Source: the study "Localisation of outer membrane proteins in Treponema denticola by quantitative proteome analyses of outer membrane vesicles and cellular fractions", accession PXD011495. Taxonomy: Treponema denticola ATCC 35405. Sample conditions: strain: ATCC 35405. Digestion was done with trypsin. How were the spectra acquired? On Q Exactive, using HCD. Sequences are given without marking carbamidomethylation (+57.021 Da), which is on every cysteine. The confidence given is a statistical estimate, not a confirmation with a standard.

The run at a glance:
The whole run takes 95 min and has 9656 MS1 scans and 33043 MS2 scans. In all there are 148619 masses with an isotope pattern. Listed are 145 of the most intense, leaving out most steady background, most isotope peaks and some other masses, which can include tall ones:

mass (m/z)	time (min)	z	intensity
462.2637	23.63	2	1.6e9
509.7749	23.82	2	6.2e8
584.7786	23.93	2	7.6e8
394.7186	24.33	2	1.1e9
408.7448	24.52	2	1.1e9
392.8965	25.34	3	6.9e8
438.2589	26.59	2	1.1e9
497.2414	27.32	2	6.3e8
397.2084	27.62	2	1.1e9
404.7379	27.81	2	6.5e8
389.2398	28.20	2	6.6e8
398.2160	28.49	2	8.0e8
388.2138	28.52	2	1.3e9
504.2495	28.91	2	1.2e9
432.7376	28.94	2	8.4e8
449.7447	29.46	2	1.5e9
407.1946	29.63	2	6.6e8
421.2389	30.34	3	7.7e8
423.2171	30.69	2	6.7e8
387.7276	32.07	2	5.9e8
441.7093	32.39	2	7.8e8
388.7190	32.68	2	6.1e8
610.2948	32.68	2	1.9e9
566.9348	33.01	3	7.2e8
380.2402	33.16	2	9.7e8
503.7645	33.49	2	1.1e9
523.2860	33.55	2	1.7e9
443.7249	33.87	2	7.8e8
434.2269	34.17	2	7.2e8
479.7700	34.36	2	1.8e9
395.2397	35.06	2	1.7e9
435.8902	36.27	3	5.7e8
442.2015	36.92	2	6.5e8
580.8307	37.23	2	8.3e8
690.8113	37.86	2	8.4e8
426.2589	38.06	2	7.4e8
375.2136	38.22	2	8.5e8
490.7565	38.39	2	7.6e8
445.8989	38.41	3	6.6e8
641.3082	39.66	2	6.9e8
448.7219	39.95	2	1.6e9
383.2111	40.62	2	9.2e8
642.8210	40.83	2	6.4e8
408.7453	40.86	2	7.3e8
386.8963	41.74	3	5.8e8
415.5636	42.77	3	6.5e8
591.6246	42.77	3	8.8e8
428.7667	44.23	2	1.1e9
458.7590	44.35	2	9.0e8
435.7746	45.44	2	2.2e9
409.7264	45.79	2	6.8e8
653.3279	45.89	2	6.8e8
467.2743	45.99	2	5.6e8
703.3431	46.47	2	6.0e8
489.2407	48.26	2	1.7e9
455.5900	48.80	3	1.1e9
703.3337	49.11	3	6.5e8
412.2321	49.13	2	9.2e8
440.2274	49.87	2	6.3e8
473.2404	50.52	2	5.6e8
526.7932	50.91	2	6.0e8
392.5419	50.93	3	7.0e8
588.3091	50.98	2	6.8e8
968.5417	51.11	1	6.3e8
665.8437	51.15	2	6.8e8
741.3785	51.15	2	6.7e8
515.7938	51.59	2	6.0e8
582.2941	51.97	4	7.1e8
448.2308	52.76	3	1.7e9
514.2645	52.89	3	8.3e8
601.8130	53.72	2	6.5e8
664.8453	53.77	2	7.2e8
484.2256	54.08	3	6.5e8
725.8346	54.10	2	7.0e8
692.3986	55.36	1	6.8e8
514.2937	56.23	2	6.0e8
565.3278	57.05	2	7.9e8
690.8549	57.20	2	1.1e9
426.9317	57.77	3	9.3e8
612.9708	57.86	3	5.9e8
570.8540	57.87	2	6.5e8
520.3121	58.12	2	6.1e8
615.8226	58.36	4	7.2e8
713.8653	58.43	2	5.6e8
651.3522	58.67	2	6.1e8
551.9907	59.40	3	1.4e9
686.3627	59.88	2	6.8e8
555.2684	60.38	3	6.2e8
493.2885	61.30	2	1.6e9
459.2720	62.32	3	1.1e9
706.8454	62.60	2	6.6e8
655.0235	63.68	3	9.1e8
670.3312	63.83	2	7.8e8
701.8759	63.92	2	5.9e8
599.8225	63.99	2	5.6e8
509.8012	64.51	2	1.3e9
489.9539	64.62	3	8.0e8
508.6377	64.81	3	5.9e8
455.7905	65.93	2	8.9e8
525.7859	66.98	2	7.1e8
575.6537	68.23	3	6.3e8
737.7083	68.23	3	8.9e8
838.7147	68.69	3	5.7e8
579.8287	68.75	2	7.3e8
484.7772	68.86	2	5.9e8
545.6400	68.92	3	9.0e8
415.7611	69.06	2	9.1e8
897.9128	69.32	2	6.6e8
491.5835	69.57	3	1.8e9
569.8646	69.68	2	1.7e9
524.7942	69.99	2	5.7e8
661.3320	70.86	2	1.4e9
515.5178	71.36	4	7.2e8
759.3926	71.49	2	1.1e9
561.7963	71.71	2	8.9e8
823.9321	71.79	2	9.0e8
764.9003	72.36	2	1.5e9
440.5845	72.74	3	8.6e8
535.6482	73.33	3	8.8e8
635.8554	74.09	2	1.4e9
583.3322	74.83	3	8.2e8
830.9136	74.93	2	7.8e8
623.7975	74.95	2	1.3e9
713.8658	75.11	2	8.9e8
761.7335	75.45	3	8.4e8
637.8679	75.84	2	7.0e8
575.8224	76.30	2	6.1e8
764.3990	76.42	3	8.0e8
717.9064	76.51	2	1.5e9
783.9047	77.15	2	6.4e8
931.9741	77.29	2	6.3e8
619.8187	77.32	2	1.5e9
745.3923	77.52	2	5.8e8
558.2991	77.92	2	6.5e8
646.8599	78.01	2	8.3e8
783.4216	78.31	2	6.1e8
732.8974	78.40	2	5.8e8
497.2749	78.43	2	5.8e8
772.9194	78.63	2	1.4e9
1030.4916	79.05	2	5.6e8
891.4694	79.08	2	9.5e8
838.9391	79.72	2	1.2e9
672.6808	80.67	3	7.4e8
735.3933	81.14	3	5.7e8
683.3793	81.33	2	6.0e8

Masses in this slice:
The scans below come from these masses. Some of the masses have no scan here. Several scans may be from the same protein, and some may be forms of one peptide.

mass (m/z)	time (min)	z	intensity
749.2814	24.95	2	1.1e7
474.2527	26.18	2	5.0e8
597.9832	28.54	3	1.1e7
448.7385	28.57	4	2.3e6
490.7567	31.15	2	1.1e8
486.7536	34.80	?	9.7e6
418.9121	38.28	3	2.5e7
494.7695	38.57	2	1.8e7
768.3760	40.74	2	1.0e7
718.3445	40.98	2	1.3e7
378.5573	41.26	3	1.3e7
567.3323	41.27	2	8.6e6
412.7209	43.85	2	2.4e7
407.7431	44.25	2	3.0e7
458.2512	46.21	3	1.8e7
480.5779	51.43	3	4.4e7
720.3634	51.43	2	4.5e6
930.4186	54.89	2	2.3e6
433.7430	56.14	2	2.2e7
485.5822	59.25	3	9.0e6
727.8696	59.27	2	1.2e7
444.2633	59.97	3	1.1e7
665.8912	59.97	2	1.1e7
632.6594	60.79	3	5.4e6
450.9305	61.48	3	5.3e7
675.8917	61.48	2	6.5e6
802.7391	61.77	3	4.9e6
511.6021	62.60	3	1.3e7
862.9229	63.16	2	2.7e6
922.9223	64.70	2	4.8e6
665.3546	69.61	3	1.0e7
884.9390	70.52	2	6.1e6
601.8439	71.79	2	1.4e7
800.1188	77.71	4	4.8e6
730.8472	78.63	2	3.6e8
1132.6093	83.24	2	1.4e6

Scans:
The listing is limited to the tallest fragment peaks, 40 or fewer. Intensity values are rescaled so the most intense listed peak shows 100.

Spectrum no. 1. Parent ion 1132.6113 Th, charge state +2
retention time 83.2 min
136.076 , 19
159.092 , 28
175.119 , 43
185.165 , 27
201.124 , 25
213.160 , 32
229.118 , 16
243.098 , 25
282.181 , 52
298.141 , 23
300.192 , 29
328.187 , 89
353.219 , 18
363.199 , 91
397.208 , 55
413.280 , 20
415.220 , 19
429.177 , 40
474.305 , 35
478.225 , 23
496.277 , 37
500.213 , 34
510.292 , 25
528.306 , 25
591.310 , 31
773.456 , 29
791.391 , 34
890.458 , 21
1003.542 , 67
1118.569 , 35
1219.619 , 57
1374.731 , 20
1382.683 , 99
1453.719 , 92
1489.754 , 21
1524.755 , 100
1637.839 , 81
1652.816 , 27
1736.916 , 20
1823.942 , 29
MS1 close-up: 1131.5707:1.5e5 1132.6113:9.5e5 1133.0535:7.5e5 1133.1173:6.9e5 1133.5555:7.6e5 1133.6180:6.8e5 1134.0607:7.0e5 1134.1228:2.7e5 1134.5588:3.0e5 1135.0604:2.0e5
What each peak is: [(175.119, "y1"), (363.199, "y3"), (478.225, "y4"), (591.310, "y5"), (791.391, "y7"), (890.458, "y8"), (1003.542, "y9"), (1118.569, "y10"), (1219.619, "y11"), (1382.683, "y12"), (1453.719, "y13"), (1524.755, "y14"), (1637.839, "y15"), (1736.916, "y16"), (1823.942, "y17"), (213.160, "b2"), (328.187, "b3"), (528.306, "b5"), (510.292, "b5-H2O"), (185.165, "a2"), (300.192, "a3"), (201.124, "int. IS"), (229.118, "int. DI"), (415.220, "int. VDIS"), (136.076, "immonium Y")]
Leading candidate: IVDISVLAAYTDIVAEIDTSR
Match confidence: firm

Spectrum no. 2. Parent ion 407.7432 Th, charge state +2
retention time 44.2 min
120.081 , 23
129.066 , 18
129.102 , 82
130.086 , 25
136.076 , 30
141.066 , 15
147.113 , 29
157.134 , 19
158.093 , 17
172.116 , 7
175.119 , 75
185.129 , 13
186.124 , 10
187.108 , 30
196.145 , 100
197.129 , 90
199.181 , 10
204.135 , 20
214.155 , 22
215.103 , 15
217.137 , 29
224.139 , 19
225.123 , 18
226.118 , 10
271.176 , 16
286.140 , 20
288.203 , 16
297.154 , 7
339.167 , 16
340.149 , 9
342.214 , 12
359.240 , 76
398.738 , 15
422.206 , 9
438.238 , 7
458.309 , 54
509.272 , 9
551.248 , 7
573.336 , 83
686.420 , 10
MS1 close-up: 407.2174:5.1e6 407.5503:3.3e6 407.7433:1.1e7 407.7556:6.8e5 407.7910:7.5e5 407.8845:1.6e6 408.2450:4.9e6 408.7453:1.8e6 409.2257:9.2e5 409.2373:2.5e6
What each peak is: [(175.119, "y1"), (288.203, "y2"), (359.240, "y3"), (458.309, "y4"), (573.336, "y5"), (686.420, "y6"), (158.093, "y1-NH3"), (271.176, "y2-NH3"), (342.214, "y3-NH3"), (224.139, "b2-H2O"), (225.123, "b2-NH3"), (339.167, "b3-H2O"), (340.149, "b3-NH3"), (438.238, "b4-H2O"), (509.272, "b5-H2O"), (214.155, "a2"), (398.738, "precursor-H2O 2+"), (157.134, "int. AI-CO"), (185.129, "int. AI"), (187.108, "int. DV-CO"), (215.103, "int. DV"), (286.140, "int. DVA")]
Leading candidate: QLDVAIR
Match confidence: firm

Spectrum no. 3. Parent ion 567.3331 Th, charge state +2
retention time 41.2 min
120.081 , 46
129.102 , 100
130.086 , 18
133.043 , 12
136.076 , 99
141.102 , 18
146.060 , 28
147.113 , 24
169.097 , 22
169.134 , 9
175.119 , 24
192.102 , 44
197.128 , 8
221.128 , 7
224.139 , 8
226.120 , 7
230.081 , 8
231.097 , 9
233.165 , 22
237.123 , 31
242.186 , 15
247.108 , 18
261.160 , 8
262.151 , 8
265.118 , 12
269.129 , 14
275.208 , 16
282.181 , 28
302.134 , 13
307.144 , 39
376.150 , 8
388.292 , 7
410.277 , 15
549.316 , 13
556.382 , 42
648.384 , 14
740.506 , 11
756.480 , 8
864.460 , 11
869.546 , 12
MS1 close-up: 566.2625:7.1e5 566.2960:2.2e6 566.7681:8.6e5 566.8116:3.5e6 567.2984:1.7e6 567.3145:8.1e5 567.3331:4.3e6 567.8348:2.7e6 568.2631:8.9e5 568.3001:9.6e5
What each peak is: [(147.113, "y1"), (275.208, "y2"), (388.292, "y3"), (556.382, "y5"), (740.506, "y7"), (869.546, "y8"), (265.118, "b2"), (129.102, "y1-H2O"), (130.086, "y1-NH3"), (247.108, "b2-H2O"), (376.150, "b3-H2O"), (237.123, "a2"), (282.181, "int. ALP"), (302.134, "int. TEA"), (410.277, "int. PALK"), (136.076, "immonium Y")]
Leading candidate: YTEALPALKK
Match confidence: firm

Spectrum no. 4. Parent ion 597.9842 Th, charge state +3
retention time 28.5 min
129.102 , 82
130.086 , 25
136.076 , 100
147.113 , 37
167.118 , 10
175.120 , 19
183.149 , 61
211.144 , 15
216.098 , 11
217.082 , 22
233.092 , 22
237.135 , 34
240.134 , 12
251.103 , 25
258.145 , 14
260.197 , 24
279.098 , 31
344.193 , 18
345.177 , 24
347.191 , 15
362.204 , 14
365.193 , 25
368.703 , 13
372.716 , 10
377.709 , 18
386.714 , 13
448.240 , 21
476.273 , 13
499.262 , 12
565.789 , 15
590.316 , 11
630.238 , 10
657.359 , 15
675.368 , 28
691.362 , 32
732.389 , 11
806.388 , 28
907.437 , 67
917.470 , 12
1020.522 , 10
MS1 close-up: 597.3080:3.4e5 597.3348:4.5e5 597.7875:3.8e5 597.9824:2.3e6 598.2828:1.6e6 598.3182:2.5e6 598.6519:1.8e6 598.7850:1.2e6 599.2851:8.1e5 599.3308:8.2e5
What each peak is: [(147.113, "y1"), (260.197, "y2"), (476.273, "y4"), (590.316, "y5"), (691.362, "y6"), (806.388, "y7"), (907.437, "y8"), (1020.522, "y9"), (129.102, "b2 2+"), (675.368, "b6"), (386.714, "b7 2+"), (130.086, "y1-NH3"), (657.359, "b6-H2O"), (377.709, "b7-H2O 2+"), (183.149, "int. PI-CO"), (211.144, "int. PI"), (216.098, "int. TN"), (217.082, "int. ES"), (240.134, "int. KE-H2O"), (258.145, "int. KE"), (345.177, "int. KES")]
Leading candidate: KKESTTPITDTNSEIK
Match confidence: firm

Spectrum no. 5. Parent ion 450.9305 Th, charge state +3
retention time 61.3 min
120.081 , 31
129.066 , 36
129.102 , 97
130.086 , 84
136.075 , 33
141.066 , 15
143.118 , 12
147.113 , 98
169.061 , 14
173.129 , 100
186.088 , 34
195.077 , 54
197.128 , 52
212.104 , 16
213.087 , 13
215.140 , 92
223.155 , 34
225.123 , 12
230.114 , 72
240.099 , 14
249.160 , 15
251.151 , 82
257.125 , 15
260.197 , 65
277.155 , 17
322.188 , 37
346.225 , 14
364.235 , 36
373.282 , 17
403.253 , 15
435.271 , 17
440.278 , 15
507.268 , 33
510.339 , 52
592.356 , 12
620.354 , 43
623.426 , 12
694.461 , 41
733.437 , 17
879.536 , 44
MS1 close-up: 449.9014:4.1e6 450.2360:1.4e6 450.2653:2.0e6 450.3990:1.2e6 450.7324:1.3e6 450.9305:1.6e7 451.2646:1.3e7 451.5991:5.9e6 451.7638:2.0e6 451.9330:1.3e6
What each peak is: [(147.113, "y1"), (260.197, "y2"), (373.282, "y3"), (510.339, "y4"), (623.426, "y5"), (694.461, "y6"), (879.536, "y8"), (440.278, "y8 2+"), (230.114, "b2"), (129.102, "y1-H2O"), (130.086, "y1-NH3"), (403.253, "y7-NH3 2+"), (212.104, "b2-H2O"), (213.087, "b2-NH3"), (257.125, "int. GQA"), (322.188, "int. ALH"), (364.235, "int. LHL"), (435.271, "int. ALHL")]
Leading candidate: TQEIGQALHLLK
Match confidence: firm

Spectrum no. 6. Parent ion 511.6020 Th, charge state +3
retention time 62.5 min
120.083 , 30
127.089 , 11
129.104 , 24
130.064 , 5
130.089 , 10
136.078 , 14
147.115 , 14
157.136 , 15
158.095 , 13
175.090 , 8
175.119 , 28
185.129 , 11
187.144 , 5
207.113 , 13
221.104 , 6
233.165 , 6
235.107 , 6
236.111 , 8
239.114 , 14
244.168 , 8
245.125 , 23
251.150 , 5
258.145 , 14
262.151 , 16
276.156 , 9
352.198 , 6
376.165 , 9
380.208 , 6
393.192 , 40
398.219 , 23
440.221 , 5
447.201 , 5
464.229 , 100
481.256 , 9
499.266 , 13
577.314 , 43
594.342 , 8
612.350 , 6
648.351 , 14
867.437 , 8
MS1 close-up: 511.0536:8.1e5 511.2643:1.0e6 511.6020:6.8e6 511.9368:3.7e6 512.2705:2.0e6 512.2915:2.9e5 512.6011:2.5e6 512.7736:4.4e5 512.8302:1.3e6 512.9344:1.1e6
What each peak is: nothing assigned
Leading candidate: unidentified

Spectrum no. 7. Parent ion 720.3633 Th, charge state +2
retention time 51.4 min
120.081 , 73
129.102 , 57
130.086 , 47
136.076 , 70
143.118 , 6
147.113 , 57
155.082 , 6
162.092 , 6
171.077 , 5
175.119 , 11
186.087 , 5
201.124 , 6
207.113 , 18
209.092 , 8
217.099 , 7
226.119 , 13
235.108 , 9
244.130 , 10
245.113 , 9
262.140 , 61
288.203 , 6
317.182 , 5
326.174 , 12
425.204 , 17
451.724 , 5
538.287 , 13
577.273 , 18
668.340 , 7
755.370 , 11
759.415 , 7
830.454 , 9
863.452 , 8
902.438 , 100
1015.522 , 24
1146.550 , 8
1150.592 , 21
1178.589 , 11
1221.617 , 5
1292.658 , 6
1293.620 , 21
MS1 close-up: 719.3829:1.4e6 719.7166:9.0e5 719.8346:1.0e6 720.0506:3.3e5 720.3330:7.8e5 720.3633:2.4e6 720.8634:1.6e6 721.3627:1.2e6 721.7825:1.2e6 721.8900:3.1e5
What each peak is: [(147.113, "y1"), (262.140, "y2"), (425.204, "y3"), (538.287, "y4"), (863.452, "y7"), (1292.658, "y11"), (235.108, "b2"), (577.273, "b5"), (902.438, "b8"), (451.724, "b8 2+"), (1015.522, "b9"), (1178.589, "b10"), (1293.620, "b11"), (129.102, "y1-H2O"), (130.086, "y1-NH3"), (244.130, "y2-H2O"), (245.113, "y2-NH3"), (217.099, "b2-H2O"), (207.113, "a2"), (1150.592, "a10"), (326.174, "int. PLD"), (120.081, "immonium F"), (136.076, "immonium Y")]
Leading candidate: FSEGRPLDLYDK
Match confidence: firm

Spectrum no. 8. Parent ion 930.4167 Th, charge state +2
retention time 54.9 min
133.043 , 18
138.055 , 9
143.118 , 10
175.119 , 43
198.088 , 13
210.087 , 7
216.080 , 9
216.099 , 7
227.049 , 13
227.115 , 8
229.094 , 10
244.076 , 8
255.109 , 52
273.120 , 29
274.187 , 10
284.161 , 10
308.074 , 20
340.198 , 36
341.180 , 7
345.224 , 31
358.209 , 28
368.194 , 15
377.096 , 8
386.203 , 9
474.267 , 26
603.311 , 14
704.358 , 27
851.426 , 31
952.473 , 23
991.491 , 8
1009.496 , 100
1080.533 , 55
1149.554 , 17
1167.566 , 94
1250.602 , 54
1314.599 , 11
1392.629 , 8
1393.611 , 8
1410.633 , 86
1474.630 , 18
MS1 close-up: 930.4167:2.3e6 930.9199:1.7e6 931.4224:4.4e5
What each peak is: [(175.119, "y1"), (274.187, "y2"), (345.224, "y3"), (474.267, "y4"), (603.311, "y5"), (704.358, "y6"), (851.426, "y7"), (952.473, "y8"), (1009.496, "y9"), (1080.533, "y10"), (1167.566, "y11"), (1314.599, "y12"), (1474.630, "y13"), (216.099, "b3"), (273.120, "b4"), (386.203, "b5"), (991.491, "y9-H2O"), (1149.554, "y11-H2O"), (1250.602, "y12-CH4SO"), (1410.633, "y13-CH4SO"), (198.088, "b3-H2O"), (255.109, "b4-H2O"), (368.194, "b5-H2O"), (358.209, "a5"), (308.074, "int. CM[+15.9949]"), (133.043, "immonium C(cam)")]
Leading candidate: GGTGICM[+15.9949]SAGTFTEEAVR
Match confidence: firm

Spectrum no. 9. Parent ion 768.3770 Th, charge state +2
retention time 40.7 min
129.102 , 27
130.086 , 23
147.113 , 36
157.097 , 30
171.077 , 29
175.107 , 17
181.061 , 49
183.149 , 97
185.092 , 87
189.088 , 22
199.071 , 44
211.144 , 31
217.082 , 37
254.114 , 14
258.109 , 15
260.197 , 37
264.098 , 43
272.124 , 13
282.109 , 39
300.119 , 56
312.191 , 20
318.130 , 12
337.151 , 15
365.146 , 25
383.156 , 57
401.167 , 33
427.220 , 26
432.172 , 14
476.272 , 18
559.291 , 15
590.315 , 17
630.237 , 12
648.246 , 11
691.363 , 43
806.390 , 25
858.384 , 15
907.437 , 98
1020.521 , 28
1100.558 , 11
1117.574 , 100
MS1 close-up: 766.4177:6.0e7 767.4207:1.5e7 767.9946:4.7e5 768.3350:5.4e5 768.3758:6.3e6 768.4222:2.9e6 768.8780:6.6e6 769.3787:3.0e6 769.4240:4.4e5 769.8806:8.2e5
Relative to scan 4, the neutral mass is about 256.19 Da lighter. The peaks in common include that scan's y1, y2, y4, y5, y6, y7, y8 and y9.
What each peak is: [(147.113, "y1"), (260.197, "y2"), (476.272, "y4"), (590.315, "y5"), (691.363, "y6"), (806.390, "y7"), (907.437, "y8"), (1020.521, "y9"), (1117.574, "y10"), (559.291, "y10 2+"), (217.082, "b2"), (318.130, "b3"), (129.102, "y1-H2O"), (130.086, "y1-NH3"), (199.071, "b2-H2O"), (300.119, "b3-H2O"), (401.167, "b4-H2O"), (189.088, "a2"), (183.149, "int. PI-CO"), (211.144, "int. PI"), (312.191, "int. TPI"), (427.220, "int. PITD"), (432.172, "int. TDTN")]
Leading candidate: ESTTPITDTNSEIK
Match confidence: firm

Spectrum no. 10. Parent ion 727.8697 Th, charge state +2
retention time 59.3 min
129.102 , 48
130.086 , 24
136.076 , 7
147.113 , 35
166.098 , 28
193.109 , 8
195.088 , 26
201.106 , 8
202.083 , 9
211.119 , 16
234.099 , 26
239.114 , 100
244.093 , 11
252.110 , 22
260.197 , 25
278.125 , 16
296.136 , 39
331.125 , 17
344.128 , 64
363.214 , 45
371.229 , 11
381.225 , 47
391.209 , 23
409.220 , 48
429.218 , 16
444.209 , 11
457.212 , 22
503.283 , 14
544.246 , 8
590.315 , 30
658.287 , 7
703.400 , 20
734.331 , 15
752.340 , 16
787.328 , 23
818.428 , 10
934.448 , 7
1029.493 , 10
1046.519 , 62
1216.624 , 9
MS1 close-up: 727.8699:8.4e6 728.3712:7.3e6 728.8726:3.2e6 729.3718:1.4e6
What each peak is: [(147.113, "y1"), (260.197, "y2"), (503.283, "y4"), (590.315, "y5"), (703.400, "y6"), (818.428, "y7"), (1046.519, "y9"), (1216.624, "y11"), (239.114, "b2"), (296.136, "b3"), (409.220, "b4"), (752.340, "b7"), (129.102, "y1-H2O"), (130.086, "y1-NH3"), (371.229, "y3-H2O"), (1029.493, "y9-NH3"), (278.125, "b3-H2O"), (391.209, "b4-H2O"), (734.331, "b7-H2O"), (934.448, "b9-H2O"), (211.119, "a2"), (381.225, "a4"), (202.083, "int. SN"), (244.093, "int. NE"), (331.125, "int. SNE"), (344.128, "int. PMD"), (444.209, "int. ISNE"), (457.212, "int. IPMD"), (544.246, "int. PMDIS"), (658.287, "int. PMDISN")]
Leading candidate: HTGIPMDISNELK
Match confidence: firm

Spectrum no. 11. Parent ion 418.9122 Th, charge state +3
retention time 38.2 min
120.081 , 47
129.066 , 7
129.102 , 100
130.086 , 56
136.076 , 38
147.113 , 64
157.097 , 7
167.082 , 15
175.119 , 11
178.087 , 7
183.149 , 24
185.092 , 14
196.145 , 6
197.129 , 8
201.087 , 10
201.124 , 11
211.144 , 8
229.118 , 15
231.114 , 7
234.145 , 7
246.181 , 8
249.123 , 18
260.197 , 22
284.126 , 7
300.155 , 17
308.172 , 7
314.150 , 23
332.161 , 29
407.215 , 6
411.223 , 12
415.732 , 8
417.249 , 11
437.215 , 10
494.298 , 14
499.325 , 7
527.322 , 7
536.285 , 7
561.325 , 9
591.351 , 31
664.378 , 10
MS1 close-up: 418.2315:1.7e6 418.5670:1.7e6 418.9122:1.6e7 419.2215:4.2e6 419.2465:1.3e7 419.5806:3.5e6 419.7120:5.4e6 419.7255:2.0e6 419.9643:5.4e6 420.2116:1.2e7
What each peak is: [(147.113, "y1"), (260.197, "y2"), (494.298, "y4"), (591.351, "y5"), (527.322, "b5"), (664.378, "b6"), (129.102, "y1-H2O"), (130.086, "y1-NH3"), (211.144, "b2-NH3"), (411.223, "b4-NH3"), (415.732, "b8-H2O 2+"), (499.325, "a5"), (300.155, "int. VEA"), (308.172, "int. AVH"), (314.150, "int. PSF-H2O"), (332.161, "int. PSF"), (437.215, "int. EAVH"), (120.081, "immonium F")]
Leading candidate: KVEAVHPSFIK
Match confidence: firm

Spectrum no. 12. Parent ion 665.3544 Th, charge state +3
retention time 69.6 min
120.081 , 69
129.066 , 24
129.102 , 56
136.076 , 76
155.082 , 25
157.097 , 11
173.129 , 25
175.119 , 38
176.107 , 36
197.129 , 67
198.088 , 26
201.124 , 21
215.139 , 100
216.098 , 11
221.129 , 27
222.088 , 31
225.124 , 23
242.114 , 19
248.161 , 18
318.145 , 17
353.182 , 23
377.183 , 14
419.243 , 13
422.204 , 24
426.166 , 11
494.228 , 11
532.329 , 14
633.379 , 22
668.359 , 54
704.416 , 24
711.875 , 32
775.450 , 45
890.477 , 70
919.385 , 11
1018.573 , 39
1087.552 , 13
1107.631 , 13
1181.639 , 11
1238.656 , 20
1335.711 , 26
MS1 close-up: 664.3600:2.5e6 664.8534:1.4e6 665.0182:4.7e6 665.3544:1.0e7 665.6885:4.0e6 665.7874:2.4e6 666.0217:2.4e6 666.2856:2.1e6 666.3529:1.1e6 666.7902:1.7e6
What each peak is: [(175.119, "y1"), (419.243, "y3"), (532.329, "y4"), (633.379, "y5"), (704.416, "y6"), (775.450, "y7"), (890.477, "y8"), (1018.573, "y9"), (1181.639, "y10"), (1238.656, "y11"), (1335.711, "y12"), (668.359, "y12 2+"), (711.875, "y13 2+"), (225.124, "b2-H2O"), (353.182, "b3-H2O"), (215.139, "a2"), (155.082, "int. PG"), (173.129, "int. SI-CO"), (198.088, "int. QS-H2O"), (201.124, "int. SI"), (216.098, "int. QS"), (242.114, "int. SPG"), (318.145, "int. PGY"), (136.076, "immonium Y")]
Leading candidate: EIQSISPGYKDAATLIMR picked at isotope +1
Match confidence: firm

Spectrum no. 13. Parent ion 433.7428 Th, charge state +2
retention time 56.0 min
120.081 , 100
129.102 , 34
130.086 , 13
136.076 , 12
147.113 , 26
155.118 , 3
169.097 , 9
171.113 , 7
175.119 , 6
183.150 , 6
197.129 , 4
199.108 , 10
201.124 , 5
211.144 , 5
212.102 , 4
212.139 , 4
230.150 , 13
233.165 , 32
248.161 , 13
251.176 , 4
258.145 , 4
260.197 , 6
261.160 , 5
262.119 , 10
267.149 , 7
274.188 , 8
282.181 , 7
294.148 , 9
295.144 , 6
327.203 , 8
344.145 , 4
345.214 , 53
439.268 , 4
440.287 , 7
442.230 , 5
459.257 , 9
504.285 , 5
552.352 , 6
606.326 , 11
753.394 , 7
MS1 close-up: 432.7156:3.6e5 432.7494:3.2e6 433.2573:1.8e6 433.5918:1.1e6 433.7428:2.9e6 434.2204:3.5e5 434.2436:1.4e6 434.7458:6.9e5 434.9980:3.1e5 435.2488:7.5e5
What each peak is: [(147.113, "y1"), (248.161, "y2"), (345.214, "y3"), (459.257, "y4"), (606.326, "y5"), (753.394, "y6"), (261.160, "b2"), (129.102, "y1-H2O"), (130.086, "y1-NH3"), (230.150, "y2-H2O"), (327.203, "y3-H2O"), (442.230, "y4-NH3"), (233.165, "a2"), (171.113, "int. PT-CO"), (199.108, "int. PT"), (212.102, "int. NP"), (262.119, "int. FN"), (267.149, "int. FF-CO"), (295.144, "int. FF"), (120.081, "immonium F")]
Leading candidate: LFFNPTK
Match confidence: firm

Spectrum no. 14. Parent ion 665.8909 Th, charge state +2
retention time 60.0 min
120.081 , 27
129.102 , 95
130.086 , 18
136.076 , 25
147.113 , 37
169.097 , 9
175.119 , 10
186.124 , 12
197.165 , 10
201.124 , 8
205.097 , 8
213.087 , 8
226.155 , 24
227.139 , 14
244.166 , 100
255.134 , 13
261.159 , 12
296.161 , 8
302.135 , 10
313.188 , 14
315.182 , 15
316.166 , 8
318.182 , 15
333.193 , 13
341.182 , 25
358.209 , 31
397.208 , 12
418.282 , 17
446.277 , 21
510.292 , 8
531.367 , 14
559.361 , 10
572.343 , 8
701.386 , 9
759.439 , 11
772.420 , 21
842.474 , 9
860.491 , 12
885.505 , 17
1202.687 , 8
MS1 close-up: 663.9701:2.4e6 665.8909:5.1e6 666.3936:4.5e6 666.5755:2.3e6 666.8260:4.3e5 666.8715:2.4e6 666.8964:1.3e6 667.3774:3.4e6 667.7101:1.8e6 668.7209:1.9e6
What each peak is: [(147.113, "y1"), (244.166, "y2"), (358.209, "y3"), (572.343, "y5"), (701.386, "y6"), (772.420, "y7"), (885.505, "y8"), (1202.687, "y11"), (186.124, "b2"), (333.193, "b3"), (446.277, "b4"), (559.361, "b5"), (759.439, "b7"), (860.491, "b8"), (129.102, "y1-H2O"), (130.086, "y1-NH3"), (226.155, "y2-H2O"), (227.139, "y2-NH3"), (341.182, "y3-NH3"), (169.097, "b2-NH3"), (315.182, "b3-H2O"), (316.166, "b3-NH3"), (842.474, "b8-H2O"), (418.282, "a4"), (531.367, "a5"), (205.097, "int. GF"), (261.159, "int. FL"), (302.135, "int. AET"), (318.182, "int. GFL"), (120.081, "immonium F")]
Leading candidate: KGFLLAETINPK
Match confidence: firm

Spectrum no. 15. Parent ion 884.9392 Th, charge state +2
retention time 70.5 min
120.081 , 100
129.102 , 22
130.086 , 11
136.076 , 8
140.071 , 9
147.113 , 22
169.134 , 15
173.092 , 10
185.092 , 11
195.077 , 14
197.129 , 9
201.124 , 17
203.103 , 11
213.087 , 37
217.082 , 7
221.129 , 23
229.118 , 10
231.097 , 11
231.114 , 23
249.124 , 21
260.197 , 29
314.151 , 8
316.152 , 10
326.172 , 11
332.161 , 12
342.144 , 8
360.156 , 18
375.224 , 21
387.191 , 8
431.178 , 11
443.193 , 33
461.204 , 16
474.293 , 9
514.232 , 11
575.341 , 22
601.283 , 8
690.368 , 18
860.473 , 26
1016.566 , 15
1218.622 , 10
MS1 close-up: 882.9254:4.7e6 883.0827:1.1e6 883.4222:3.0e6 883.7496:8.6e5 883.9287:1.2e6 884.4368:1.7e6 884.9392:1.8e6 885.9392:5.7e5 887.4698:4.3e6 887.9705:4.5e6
What each peak is: [(147.113, "y1"), (260.197, "y2"), (375.224, "y3"), (474.293, "y4"), (575.341, "y5"), (690.368, "y6"), (860.473, "y8"), (1016.566, "y10"), (1218.622, "y12"), (231.097, "b2"), (129.102, "y1-H2O"), (130.086, "y1-NH3"), (213.087, "b2-H2O"), (360.156, "b3-H2O"), (461.204, "b4-H2O"), (203.103, "a2"), (173.092, "int. TA"), (201.124, "int. TV"), (217.082, "int. DT"), (221.129, "int. TF-CO"), (229.118, "int. ID"), (231.114, "int. TF-H2O"), (249.124, "int. TF"), (316.152, "int. DTV"), (387.191, "int. GIDT"), (431.178, "int. DTVD"), (120.081, "immonium F")]
Leading candidate: ETFTASDGVGIDTVDLK picked at isotope +1
Match confidence: firm

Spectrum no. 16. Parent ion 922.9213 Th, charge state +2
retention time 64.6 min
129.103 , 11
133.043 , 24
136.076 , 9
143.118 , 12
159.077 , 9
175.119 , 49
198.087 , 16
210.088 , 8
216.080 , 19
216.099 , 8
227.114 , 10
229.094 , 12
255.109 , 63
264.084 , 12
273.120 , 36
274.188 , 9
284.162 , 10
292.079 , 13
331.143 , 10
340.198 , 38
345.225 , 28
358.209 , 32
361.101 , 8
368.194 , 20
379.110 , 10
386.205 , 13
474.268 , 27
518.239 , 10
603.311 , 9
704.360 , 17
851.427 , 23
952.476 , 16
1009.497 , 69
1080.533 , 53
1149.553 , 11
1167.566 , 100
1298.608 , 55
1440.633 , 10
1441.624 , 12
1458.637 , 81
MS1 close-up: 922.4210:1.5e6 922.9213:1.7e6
What each peak is: [(175.119, "y1"), (274.188, "y2"), (345.225, "y3"), (474.268, "y4"), (603.311, "y5"), (704.360, "y6"), (851.427, "y7"), (952.476, "y8"), (1009.497, "y9"), (1080.533, "y10"), (1167.566, "y11"), (1298.608, "y12"), (1458.637, "y13"), (216.099, "b3"), (273.120, "b4"), (386.205, "b5"), (1149.553, "y11-H2O"), (1440.633, "y13-H2O"), (1441.624, "y13-NH3"), (198.087, "b3-H2O"), (255.109, "b4-H2O"), (368.194, "b5-H2O"), (358.209, "a5"), (159.077, "int. GT"), (264.084, "int. CM-CO"), (292.079, "int. CM"), (331.143, "int. GIC"), (361.101, "int. CMS-H2O"), (379.110, "int. CMS"), (133.043, "immonium C(cam)")]
Leading candidate: GGTGICMSAGTFTEEAVR picked at isotope +1
Match confidence: firm

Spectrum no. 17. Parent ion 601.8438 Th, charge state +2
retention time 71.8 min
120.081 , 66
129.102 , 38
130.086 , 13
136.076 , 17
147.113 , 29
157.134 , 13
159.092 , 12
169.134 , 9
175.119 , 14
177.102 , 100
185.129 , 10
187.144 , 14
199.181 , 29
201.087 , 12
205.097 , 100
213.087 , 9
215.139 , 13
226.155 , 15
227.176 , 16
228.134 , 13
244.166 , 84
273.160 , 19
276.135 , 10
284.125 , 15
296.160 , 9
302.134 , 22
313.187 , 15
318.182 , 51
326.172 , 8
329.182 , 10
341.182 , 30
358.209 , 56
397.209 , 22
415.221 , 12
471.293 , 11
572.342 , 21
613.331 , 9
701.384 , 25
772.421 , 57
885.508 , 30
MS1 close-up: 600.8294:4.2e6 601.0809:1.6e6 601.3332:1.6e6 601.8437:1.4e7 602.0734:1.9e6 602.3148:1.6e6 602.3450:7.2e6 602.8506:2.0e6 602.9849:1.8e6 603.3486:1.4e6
Relative to scan 14, the neutral mass is about 128.09 Da lighter. The peaks in common include scan 14's y1, y2, y3, y5, y6, y7 and y8. Shifted by that mass: scan 14's b3 to 205.097 (b2 here), b4 to 318.182 (b3 here).
What each peak is: [(147.113, "y1"), (244.166, "y2"), (358.209, "y3"), (471.293, "y4"), (572.342, "y5"), (701.384, "y6"), (772.421, "y7"), (885.508, "y8"), (205.097, "b2"), (318.182, "b3"), (129.102, "y1-H2O"), (130.086, "y1-NH3"), (226.155, "y2-H2O"), (341.182, "y3-NH3"), (613.331, "b6-H2O"), (177.102, "a2"), (157.134, "int. LA-CO"), (185.129, "int. LA"), (187.144, "int. TI-CO"), (199.181, "int. LL-CO"), (201.087, "int. AE"), (215.139, "int. TI"), (227.176, "int. LL"), (228.134, "int. IN"), (284.125, "int. AET-H2O"), (302.134, "int. AET"), (329.182, "int. TIN"), (415.221, "int. LAET"), (120.081, "immonium F")]
Leading candidate: GFLLAETINPK
Match confidence: firm

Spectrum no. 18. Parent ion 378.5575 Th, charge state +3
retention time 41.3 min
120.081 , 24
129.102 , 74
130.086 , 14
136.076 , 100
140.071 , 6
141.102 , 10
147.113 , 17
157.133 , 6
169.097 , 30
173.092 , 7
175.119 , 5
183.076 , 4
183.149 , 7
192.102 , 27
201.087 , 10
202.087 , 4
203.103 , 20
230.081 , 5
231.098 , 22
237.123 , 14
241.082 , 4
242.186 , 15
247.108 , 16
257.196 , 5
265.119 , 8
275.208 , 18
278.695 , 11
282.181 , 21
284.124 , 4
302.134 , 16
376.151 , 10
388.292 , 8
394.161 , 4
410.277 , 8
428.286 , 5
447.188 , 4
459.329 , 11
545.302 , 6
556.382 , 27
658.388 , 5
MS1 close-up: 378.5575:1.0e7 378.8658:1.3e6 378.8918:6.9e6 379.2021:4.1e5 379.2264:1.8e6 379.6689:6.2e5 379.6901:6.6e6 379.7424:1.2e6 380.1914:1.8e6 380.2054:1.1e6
Same neutral mass as scan 3, in a different charge state and at about the same time. Shared peaks include scan 3's b2, y1, y2, y3 and y5.
What each peak is: [(147.113, "y1"), (275.208, "y2"), (388.292, "y3"), (459.329, "y4"), (556.382, "y5"), (278.695, "y5 2+"), (265.119, "b2"), (394.161, "b3"), (129.102, "y1-H2O"), (130.086, "y1-NH3"), (257.196, "y2-H2O"), (247.108, "b2-H2O"), (376.151, "b3-H2O"), (447.188, "b4-H2O"), (237.123, "a2"), (141.102, "int. PA-CO"), (169.097, "int. PA"), (173.092, "int. EA-CO"), (183.076, "int. EA-H2O"), (201.087, "int. EA"), (203.103, "int. TE-CO"), (231.098, "int. TE"), (242.186, "int. LK"), (282.181, "int. ALP"), (284.124, "int. TEA-H2O"), (302.134, "int. TEA"), (410.277, "int. PALK"), (136.076, "immonium Y")]
Leading candidate: YTEALPALKK
Match confidence: firm

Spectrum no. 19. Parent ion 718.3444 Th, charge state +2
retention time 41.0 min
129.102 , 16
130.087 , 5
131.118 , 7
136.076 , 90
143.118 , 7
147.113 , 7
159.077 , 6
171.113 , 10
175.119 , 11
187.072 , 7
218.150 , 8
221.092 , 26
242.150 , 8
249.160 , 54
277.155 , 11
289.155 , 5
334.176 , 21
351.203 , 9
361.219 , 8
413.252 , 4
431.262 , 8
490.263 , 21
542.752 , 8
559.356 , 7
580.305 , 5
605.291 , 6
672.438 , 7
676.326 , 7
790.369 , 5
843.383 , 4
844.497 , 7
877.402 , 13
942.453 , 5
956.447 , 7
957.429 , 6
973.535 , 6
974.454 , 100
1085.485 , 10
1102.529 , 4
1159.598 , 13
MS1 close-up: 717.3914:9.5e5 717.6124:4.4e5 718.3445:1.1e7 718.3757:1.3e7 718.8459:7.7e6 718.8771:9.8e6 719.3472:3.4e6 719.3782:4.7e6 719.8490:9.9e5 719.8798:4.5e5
What each peak is: [(175.119, "y1"), (361.219, "y3"), (490.263, "y4"), (605.291, "y5"), (676.326, "y6"), (790.369, "y7"), (877.402, "y8"), (974.454, "y9"), (221.092, "b2"), (334.176, "b3"), (956.447, "y9-H2O"), (957.429, "y9-NH3"), (1085.485, "y10-NH3"), (542.752, "y10-H2O 2+"), (143.118, "int. GL-CO"), (159.077, "int. AD-CO"), (171.113, "int. GL"), (187.072, "int. AD"), (242.150, "int. LQ"), (136.076, "immonium Y")]
Leading candidate: YGLQPSNADESVR
Match confidence: firm
Further peaks fit a co-eluting peptide: YLGEEGDIKNVAK [z=2] - y1 147.113, y2 218.150, b2 277.155, y4 431.262, y5 559.356, y6 672.438, y9 973.535, y11 1159.598

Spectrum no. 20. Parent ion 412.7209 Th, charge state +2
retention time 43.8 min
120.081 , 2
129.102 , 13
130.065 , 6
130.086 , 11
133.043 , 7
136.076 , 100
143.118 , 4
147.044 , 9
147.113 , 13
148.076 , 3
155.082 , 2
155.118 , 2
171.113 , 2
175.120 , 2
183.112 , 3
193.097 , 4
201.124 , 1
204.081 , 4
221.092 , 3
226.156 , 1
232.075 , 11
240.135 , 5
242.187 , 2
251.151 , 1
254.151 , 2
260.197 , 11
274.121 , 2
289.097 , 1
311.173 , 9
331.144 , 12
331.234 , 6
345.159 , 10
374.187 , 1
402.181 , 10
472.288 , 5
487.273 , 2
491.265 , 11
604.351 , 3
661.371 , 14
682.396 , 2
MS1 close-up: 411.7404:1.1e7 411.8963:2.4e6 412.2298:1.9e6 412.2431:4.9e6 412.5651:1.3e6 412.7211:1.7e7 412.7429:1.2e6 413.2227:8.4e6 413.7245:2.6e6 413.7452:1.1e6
What each peak is: [(147.113, "y1"), (260.197, "y2"), (331.234, "y3"), (491.265, "y4"), (604.351, "y5"), (661.371, "y6"), (221.092, "b2"), (129.102, "y1-H2O"), (130.086, "y1-NH3"), (242.187, "y2-H2O"), (193.097, "a2"), (143.118, "int. GI-CO"), (171.113, "int. GI"), (204.081, "int. CA-CO"), (232.075, "int. CA"), (274.121, "int. IC"), (331.144, "int. GIC"), (345.159, "int. ICA"), (402.181, "int. GICA"), (133.043, "immonium C(cam)"), (136.076, "immonium Y")]
Leading candidate: YGICALK
Match confidence: firm

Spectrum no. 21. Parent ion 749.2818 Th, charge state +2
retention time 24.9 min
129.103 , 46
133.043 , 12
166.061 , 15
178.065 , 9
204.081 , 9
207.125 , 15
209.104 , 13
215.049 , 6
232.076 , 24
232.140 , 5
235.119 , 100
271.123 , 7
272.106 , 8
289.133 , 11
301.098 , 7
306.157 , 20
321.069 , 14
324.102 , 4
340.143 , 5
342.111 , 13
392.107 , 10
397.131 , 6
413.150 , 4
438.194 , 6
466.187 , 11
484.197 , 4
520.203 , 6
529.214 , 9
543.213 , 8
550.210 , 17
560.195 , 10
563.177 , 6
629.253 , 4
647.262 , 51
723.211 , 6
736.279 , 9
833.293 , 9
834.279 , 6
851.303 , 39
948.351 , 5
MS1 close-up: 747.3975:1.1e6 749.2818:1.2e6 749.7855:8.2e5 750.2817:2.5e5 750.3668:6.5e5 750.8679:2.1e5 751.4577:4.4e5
What each peak is: nothing assigned
Leading candidate: none found

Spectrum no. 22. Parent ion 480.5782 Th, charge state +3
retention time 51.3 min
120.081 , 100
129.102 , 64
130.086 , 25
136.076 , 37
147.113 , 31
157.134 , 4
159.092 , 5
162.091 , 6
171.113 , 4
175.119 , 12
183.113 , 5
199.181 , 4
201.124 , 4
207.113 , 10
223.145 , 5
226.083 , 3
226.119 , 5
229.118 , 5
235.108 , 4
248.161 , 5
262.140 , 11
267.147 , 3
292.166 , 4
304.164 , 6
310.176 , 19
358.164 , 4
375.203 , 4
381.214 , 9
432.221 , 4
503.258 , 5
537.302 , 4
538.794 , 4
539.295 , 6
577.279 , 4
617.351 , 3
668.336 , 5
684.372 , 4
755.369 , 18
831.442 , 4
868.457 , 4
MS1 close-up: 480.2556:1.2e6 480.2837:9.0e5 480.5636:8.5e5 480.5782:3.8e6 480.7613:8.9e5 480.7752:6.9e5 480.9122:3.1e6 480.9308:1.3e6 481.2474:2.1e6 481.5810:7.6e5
The same neutral mass as scan 7, in a different charge state and at about the same time. Shared peaks include that scan's b2, b5, y1 and y2.
What each peak is: [(147.113, "y1"), (262.140, "y2"), (538.794, "y9 2+"), (235.108, "b2"), (577.279, "b5"), (129.102, "y1-H2O"), (130.086, "y1-NH3"), (207.113, "a2"), (201.124, "int. LD-CO"), (229.118, "int. LD"), (120.081, "immonium F"), (136.076, "immonium Y")]
Leading candidate: FSEGRPLDLYDK
Match confidence: good

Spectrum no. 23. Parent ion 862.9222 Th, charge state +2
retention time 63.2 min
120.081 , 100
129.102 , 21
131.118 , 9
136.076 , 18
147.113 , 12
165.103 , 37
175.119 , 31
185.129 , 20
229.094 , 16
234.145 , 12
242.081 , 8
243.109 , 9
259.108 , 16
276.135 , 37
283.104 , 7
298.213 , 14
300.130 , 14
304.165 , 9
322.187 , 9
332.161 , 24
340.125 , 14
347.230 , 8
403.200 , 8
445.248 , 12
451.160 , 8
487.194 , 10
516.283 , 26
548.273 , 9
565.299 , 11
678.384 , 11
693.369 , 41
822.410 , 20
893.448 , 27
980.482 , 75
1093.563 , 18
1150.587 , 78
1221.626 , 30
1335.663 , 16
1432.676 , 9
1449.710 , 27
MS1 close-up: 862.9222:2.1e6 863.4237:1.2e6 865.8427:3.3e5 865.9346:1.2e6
What each peak is: [(175.119, "y1"), (322.187, "y2"), (693.369, "y6"), (822.410, "y7"), (893.448, "y8"), (980.482, "y9"), (1093.563, "y10"), (1150.587, "y11"), (1221.626, "y12"), (1335.663, "y13"), (1449.710, "y14"), (276.135, "b2"), (1432.676, "y14-NH3"), (259.108, "b2-NH3"), (487.194, "b4-NH3"), (229.094, "int. NN"), (243.109, "int. QN"), (300.130, "int. NNA"), (120.081, "immonium F")]
Leading candidate: FQNNAGLSAEGSNLFR
Match confidence: firm

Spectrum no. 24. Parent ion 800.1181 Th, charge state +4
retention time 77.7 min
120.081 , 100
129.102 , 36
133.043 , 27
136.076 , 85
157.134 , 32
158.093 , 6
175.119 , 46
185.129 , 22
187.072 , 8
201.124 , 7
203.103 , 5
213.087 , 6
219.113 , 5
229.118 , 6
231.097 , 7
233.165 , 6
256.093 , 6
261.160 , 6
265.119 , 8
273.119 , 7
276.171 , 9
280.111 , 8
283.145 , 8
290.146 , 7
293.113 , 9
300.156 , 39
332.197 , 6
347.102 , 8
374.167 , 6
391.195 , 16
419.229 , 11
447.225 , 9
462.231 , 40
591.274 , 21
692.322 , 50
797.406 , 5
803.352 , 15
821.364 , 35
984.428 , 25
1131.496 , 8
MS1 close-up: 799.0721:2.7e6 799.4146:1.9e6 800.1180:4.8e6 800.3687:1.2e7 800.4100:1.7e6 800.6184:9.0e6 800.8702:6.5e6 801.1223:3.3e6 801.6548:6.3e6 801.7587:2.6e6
What each peak is: [(175.119, "y1"), (290.146, "y2"), (391.195, "y3"), (462.231, "y4"), (591.274, "y5"), (692.322, "y6"), (821.364, "y7"), (984.428, "y8"), (1131.496, "y9"), (185.129, "b2"), (300.156, "b3"), (447.225, "b4"), (158.093, "y1-NH3"), (273.119, "y2-NH3"), (374.167, "y3-NH3"), (803.352, "y7-H2O"), (157.134, "a2"), (419.229, "a4"), (187.072, "int. GE"), (201.124, "int. LD-CO"), (203.103, "int. ET-CO"), (213.087, "int. PD"), (219.113, "int. FA"), (229.118, "int. LD"), (231.097, "int. ET"), (233.165, "int. LF-CO"), (261.160, "int. LF"), (265.119, "int. YE-CO"), (276.171, "int. FK"), (293.113, "int. YE"), (332.197, "int. LFA"), (347.102, "int. GEC"), (120.081, "immonium F"), (133.043, "immonium C(cam)"), (136.076, "immonium Y")]
Leading candidate: ALDFKPDDKEVLFAMGECFYETEATDR
Match confidence: good

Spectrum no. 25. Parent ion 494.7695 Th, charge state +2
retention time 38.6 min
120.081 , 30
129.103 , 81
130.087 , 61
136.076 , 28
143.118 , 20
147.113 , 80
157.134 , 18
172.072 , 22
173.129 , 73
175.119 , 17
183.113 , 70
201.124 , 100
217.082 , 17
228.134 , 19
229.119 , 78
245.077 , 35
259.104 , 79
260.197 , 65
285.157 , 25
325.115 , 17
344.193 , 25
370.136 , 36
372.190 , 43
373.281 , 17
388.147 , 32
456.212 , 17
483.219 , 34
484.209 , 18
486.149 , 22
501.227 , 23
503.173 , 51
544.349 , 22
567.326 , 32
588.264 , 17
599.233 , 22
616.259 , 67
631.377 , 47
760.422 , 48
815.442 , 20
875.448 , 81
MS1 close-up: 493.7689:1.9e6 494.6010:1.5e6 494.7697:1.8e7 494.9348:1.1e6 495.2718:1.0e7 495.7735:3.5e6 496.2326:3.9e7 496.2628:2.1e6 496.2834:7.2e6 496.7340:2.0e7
What each peak is: [(147.113, "y1"), (260.197, "y2"), (373.281, "y3"), (544.349, "y5"), (631.377, "y6"), (760.422, "y7"), (875.448, "y8"), (229.119, "b2"), (616.259, "b6"), (129.103, "y1-H2O"), (130.087, "y1-NH3"), (484.209, "b5-H2O"), (599.233, "b6-NH3"), (201.124, "a2"), (588.264, "a6"), (172.072, "int. GN"), (217.082, "int. ES"), (228.134, "int. NI"), (245.077, "int. DE"), (259.104, "int. SGN"), (285.157, "int. GNI"), (372.190, "int. SGNI"), (388.147, "int. ESGN")]
Leading candidate: IDESGNIIK
Match confidence: firm

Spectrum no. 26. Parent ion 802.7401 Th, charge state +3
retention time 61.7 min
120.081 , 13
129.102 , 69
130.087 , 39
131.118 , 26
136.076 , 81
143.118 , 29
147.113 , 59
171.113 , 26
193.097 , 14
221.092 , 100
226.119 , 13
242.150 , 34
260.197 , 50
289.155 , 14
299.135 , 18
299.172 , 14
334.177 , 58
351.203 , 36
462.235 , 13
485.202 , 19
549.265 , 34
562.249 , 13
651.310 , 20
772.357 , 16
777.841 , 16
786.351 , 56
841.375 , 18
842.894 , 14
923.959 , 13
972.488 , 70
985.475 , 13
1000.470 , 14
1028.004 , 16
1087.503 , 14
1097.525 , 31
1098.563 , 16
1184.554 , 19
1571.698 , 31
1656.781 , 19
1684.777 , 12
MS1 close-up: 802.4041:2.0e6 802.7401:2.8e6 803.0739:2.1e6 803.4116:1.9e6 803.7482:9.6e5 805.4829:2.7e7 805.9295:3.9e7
What each peak is: [(147.113, "y1"), (260.197, "y2"), (923.959, "y17 2+"), (972.488, "y18 2+"), (221.092, "b2"), (334.177, "b3"), (462.235, "b4"), (129.102, "y1-H2O"), (130.087, "y1-NH3"), (1028.004, "y19-NH3 2+"), (193.097, "a2"), (143.118, "int. GL-CO"), (171.113, "int. GL"), (226.119, "int. QP"), (242.150, "int. LQ"), (299.135, "int. PSN"), (299.172, "int. GLQ"), (485.202, "int. PSNAD"), (136.076, "immonium Y")]
Leading candidate: YGLQPSNADESVRIDESGNIIK picked at isotope +1
Match confidence: good

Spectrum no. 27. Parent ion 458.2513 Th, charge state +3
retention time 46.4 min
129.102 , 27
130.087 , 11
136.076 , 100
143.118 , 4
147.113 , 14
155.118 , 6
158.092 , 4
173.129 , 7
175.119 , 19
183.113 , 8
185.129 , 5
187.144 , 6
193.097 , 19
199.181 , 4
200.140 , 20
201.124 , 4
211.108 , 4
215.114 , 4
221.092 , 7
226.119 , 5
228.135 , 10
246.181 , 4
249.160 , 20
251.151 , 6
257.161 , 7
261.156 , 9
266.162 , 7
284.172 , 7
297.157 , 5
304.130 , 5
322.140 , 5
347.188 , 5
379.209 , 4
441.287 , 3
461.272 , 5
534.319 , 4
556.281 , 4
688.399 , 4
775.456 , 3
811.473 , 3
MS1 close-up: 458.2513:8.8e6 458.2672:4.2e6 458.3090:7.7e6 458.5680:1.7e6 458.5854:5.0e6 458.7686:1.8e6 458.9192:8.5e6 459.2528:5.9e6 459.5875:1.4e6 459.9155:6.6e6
What each peak is: [(147.113, "y1"), (284.172, "y2"), (534.319, "y4"), (775.456, "y6"), (129.102, "y1-H2O"), (130.087, "y1-NH3"), (266.162, "y2-H2O"), (249.160, "a2"), (193.097, "int. GY-CO"), (221.092, "int. GY"), (251.151, "int. HL"), (304.130, "int. GYT-H2O"), (322.140, "int. GYT"), (379.209, "int. LQH"), (136.076, "immonium Y")]
Leading candidate: YLGYTLQHLHK
Match confidence: fair

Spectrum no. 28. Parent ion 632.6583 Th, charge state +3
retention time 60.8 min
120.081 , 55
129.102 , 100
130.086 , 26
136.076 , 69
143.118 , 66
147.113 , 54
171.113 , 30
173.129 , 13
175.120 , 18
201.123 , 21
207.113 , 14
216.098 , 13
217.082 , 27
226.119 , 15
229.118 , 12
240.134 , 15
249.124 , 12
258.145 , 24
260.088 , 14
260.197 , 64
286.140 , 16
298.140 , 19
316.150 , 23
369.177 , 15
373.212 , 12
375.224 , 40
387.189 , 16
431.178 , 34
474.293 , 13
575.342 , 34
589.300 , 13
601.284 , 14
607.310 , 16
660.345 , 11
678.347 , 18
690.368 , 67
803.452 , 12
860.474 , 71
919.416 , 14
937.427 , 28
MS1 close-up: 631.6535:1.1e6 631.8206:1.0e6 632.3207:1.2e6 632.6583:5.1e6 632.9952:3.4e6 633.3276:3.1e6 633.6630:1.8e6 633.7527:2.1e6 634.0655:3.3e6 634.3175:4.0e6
What each peak is: [(147.113, "y1"), (260.197, "y2"), (375.224, "y3"), (474.293, "y4"), (575.342, "y5"), (690.368, "y6"), (803.452, "y7"), (860.474, "y8"), (258.145, "b2"), (607.310, "b5"), (678.347, "b6"), (937.427, "b9"), (129.102, "y1-H2O"), (130.086, "y1-NH3"), (240.134, "b2-H2O"), (589.300, "b5-H2O"), (919.416, "b9-H2O"), (143.118, "int. GI-CO"), (171.113, "int. GI"), (173.129, "int. TV-CO"), (201.123, "int. TV"), (217.082, "int. DT"), (229.118, "int. ID"), (249.124, "int. TF"), (260.088, "int. SDG"), (286.140, "int. GID"), (298.140, "int. DTV-H2O"), (316.150, "int. DTV"), (387.189, "int. GIDT"), (431.178, "int. DTVD"), (120.081, "immonium F")]
Leading candidate: KETFTASDGVGIDTVDLK
Match confidence: firm

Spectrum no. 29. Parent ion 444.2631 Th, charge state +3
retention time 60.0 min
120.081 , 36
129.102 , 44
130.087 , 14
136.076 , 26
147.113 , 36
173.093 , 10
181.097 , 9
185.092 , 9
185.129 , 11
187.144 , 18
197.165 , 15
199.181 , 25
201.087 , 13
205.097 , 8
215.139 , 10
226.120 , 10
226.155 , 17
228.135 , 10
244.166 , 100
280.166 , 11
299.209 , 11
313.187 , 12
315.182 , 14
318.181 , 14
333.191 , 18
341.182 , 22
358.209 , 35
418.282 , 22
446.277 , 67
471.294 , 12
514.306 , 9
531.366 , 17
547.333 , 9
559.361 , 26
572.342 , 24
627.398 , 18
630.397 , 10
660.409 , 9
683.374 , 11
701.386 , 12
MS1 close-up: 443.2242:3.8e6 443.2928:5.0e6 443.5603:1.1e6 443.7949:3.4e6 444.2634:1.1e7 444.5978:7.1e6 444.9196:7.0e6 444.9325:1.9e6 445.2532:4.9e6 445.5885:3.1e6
Same neutral mass as scan 14, at another charge and at about the same time. Recurring here: that scan's b3, b4, b5, y1, y2, y3, y5 and y6.
What each peak is: [(147.113, "y1"), (244.166, "y2"), (358.209, "y3"), (471.294, "y4"), (572.342, "y5"), (701.386, "y6"), (333.191, "b3"), (446.277, "b4"), (559.361, "b5"), (630.397, "b6"), (129.102, "y1-H2O"), (130.087, "y1-NH3"), (226.155, "y2-H2O"), (341.182, "y3-NH3"), (683.374, "y6-H2O"), (315.182, "b3-H2O"), (418.282, "a4"), (531.366, "a5"), (173.093, "int. AE-CO"), (185.129, "int. LA"), (187.144, "int. TI-CO"), (201.087, "int. AE"), (205.097, "int. GF"), (215.139, "int. TI"), (228.135, "int. IN"), (318.181, "int. GFL"), (120.081, "immonium F")]
Leading candidate: KGFLLAETINPK
Match confidence: firm

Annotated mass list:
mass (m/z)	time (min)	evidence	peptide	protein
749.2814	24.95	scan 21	unassigned	-
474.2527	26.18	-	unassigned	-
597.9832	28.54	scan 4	KKESTTPITDTNSEIK	Conserved domain protein (Q73M94)
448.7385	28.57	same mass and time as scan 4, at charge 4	KKESTTPITDTNSEIK	Conserved domain protein (Q73M94)
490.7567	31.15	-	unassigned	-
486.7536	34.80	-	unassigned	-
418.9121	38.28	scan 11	KVEAVHPSFIK	Sodium/glutamate symporter (Q73QT2)
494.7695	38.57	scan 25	IDESGNIIK	Sodium/glutamate symporter (Q73QT2)
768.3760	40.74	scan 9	ESTTPITDTNSEIK	Conserved domain protein (Q73M94)
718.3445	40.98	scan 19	YGLQPSNADESVR	Sodium/glutamate symporter (Q73QT2)
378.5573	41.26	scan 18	YTEALPALKK	TPR domain protein (Q73JA3)
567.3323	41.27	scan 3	YTEALPALKK	TPR domain protein (Q73JA3)
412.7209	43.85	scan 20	YGICALK	TPR domain protein (Q73JA3)
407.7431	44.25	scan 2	QLDVAIR	TPR domain protein (Q73JA3)
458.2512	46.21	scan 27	YLGYTLQHLHK (uncertain)	TPR domain protein (Q73JA3), if the peptide is right
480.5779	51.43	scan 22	FSEGRPLDLYDK	TPR domain protein (Q73JA3)
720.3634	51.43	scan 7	FSEGRPLDLYDK	TPR domain protein (Q73JA3)
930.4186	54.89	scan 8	GGTGICM[+15.9949]SAGTFTEEAVR	TPR domain protein (Q73JA3)
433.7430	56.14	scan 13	LFFNPTK	Sodium/glutamate symporter (Q73QT2)
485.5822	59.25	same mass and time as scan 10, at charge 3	HTGIPMDISNELK	TPR domain protein (Q73JA3)
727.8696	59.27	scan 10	HTGIPMDISNELK	TPR domain protein (Q73JA3)
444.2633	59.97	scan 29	KGFLLAETINPK	TPR domain protein (Q73JA3)
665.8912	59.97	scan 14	KGFLLAETINPK	TPR domain protein (Q73JA3)
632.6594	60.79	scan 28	KETFTASDGVGIDTVDLK	Conserved domain protein (Q73M94)
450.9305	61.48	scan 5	TQEIGQALHLLK	TPR domain protein (Q73JA3)
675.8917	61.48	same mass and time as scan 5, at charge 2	TQEIGQALHLLK	TPR domain protein (Q73JA3)
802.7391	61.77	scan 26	YGLQPSNADESVRIDESGNIIK picked at isotope +1	Sodium/glutamate symporter (Q73QT2)
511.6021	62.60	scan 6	unassigned	-
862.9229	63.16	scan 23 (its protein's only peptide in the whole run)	FQNNAGLSAEGSNLFR	flgG-2 (rests on one peptide)
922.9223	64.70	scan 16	GGTGICMSAGTFTEEAVR picked at isotope +1	TPR domain protein (Q73JA3)
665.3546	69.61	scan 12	EIQSISPGYKDAATLIMR picked at isotope +1	TPR domain protein (Q73JA3)
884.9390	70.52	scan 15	ETFTASDGVGIDTVDLK picked at isotope +1	Conserved domain protein (Q73M94)
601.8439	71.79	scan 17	GFLLAETINPK	TPR domain protein (Q73JA3)
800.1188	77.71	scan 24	ALDFKPDDKEVLFAMGECFYETEATDR	TPR domain protein (Q73JA3)
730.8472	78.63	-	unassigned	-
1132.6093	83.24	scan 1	IVDISVLAAYTDIVAEIDTSR	TPR domain protein (Q73JA3)

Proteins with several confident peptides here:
- Scans 1, 2, 3, 5, 7, 8, 10, 12, 14, 16, 17, 18, 20, 22, 24 and 29: 12 peptides of TPR domain protein (TDE_2672, Q73JA3). These scans cover residues 96-109, 118-129, 181-217, 262-274, 284-313, 353-373 and 406-435 of its 446 residues. Scan 27 may belong here too.
- Scans 4, 9, 15 and 28: 4 peptides of Conserved domain protein (TDE_1615, Q73M94). These scans cover residues 91-108 and 118-133 of its 133 residues.
- Scans 11, 13, 19, 25 and 26: 5 peptides of Sodium/glutamate symporter (TDE_0361, Q73QT2). These scans cover residues 187-208, 215-225 and 227-233 of its 457 residues.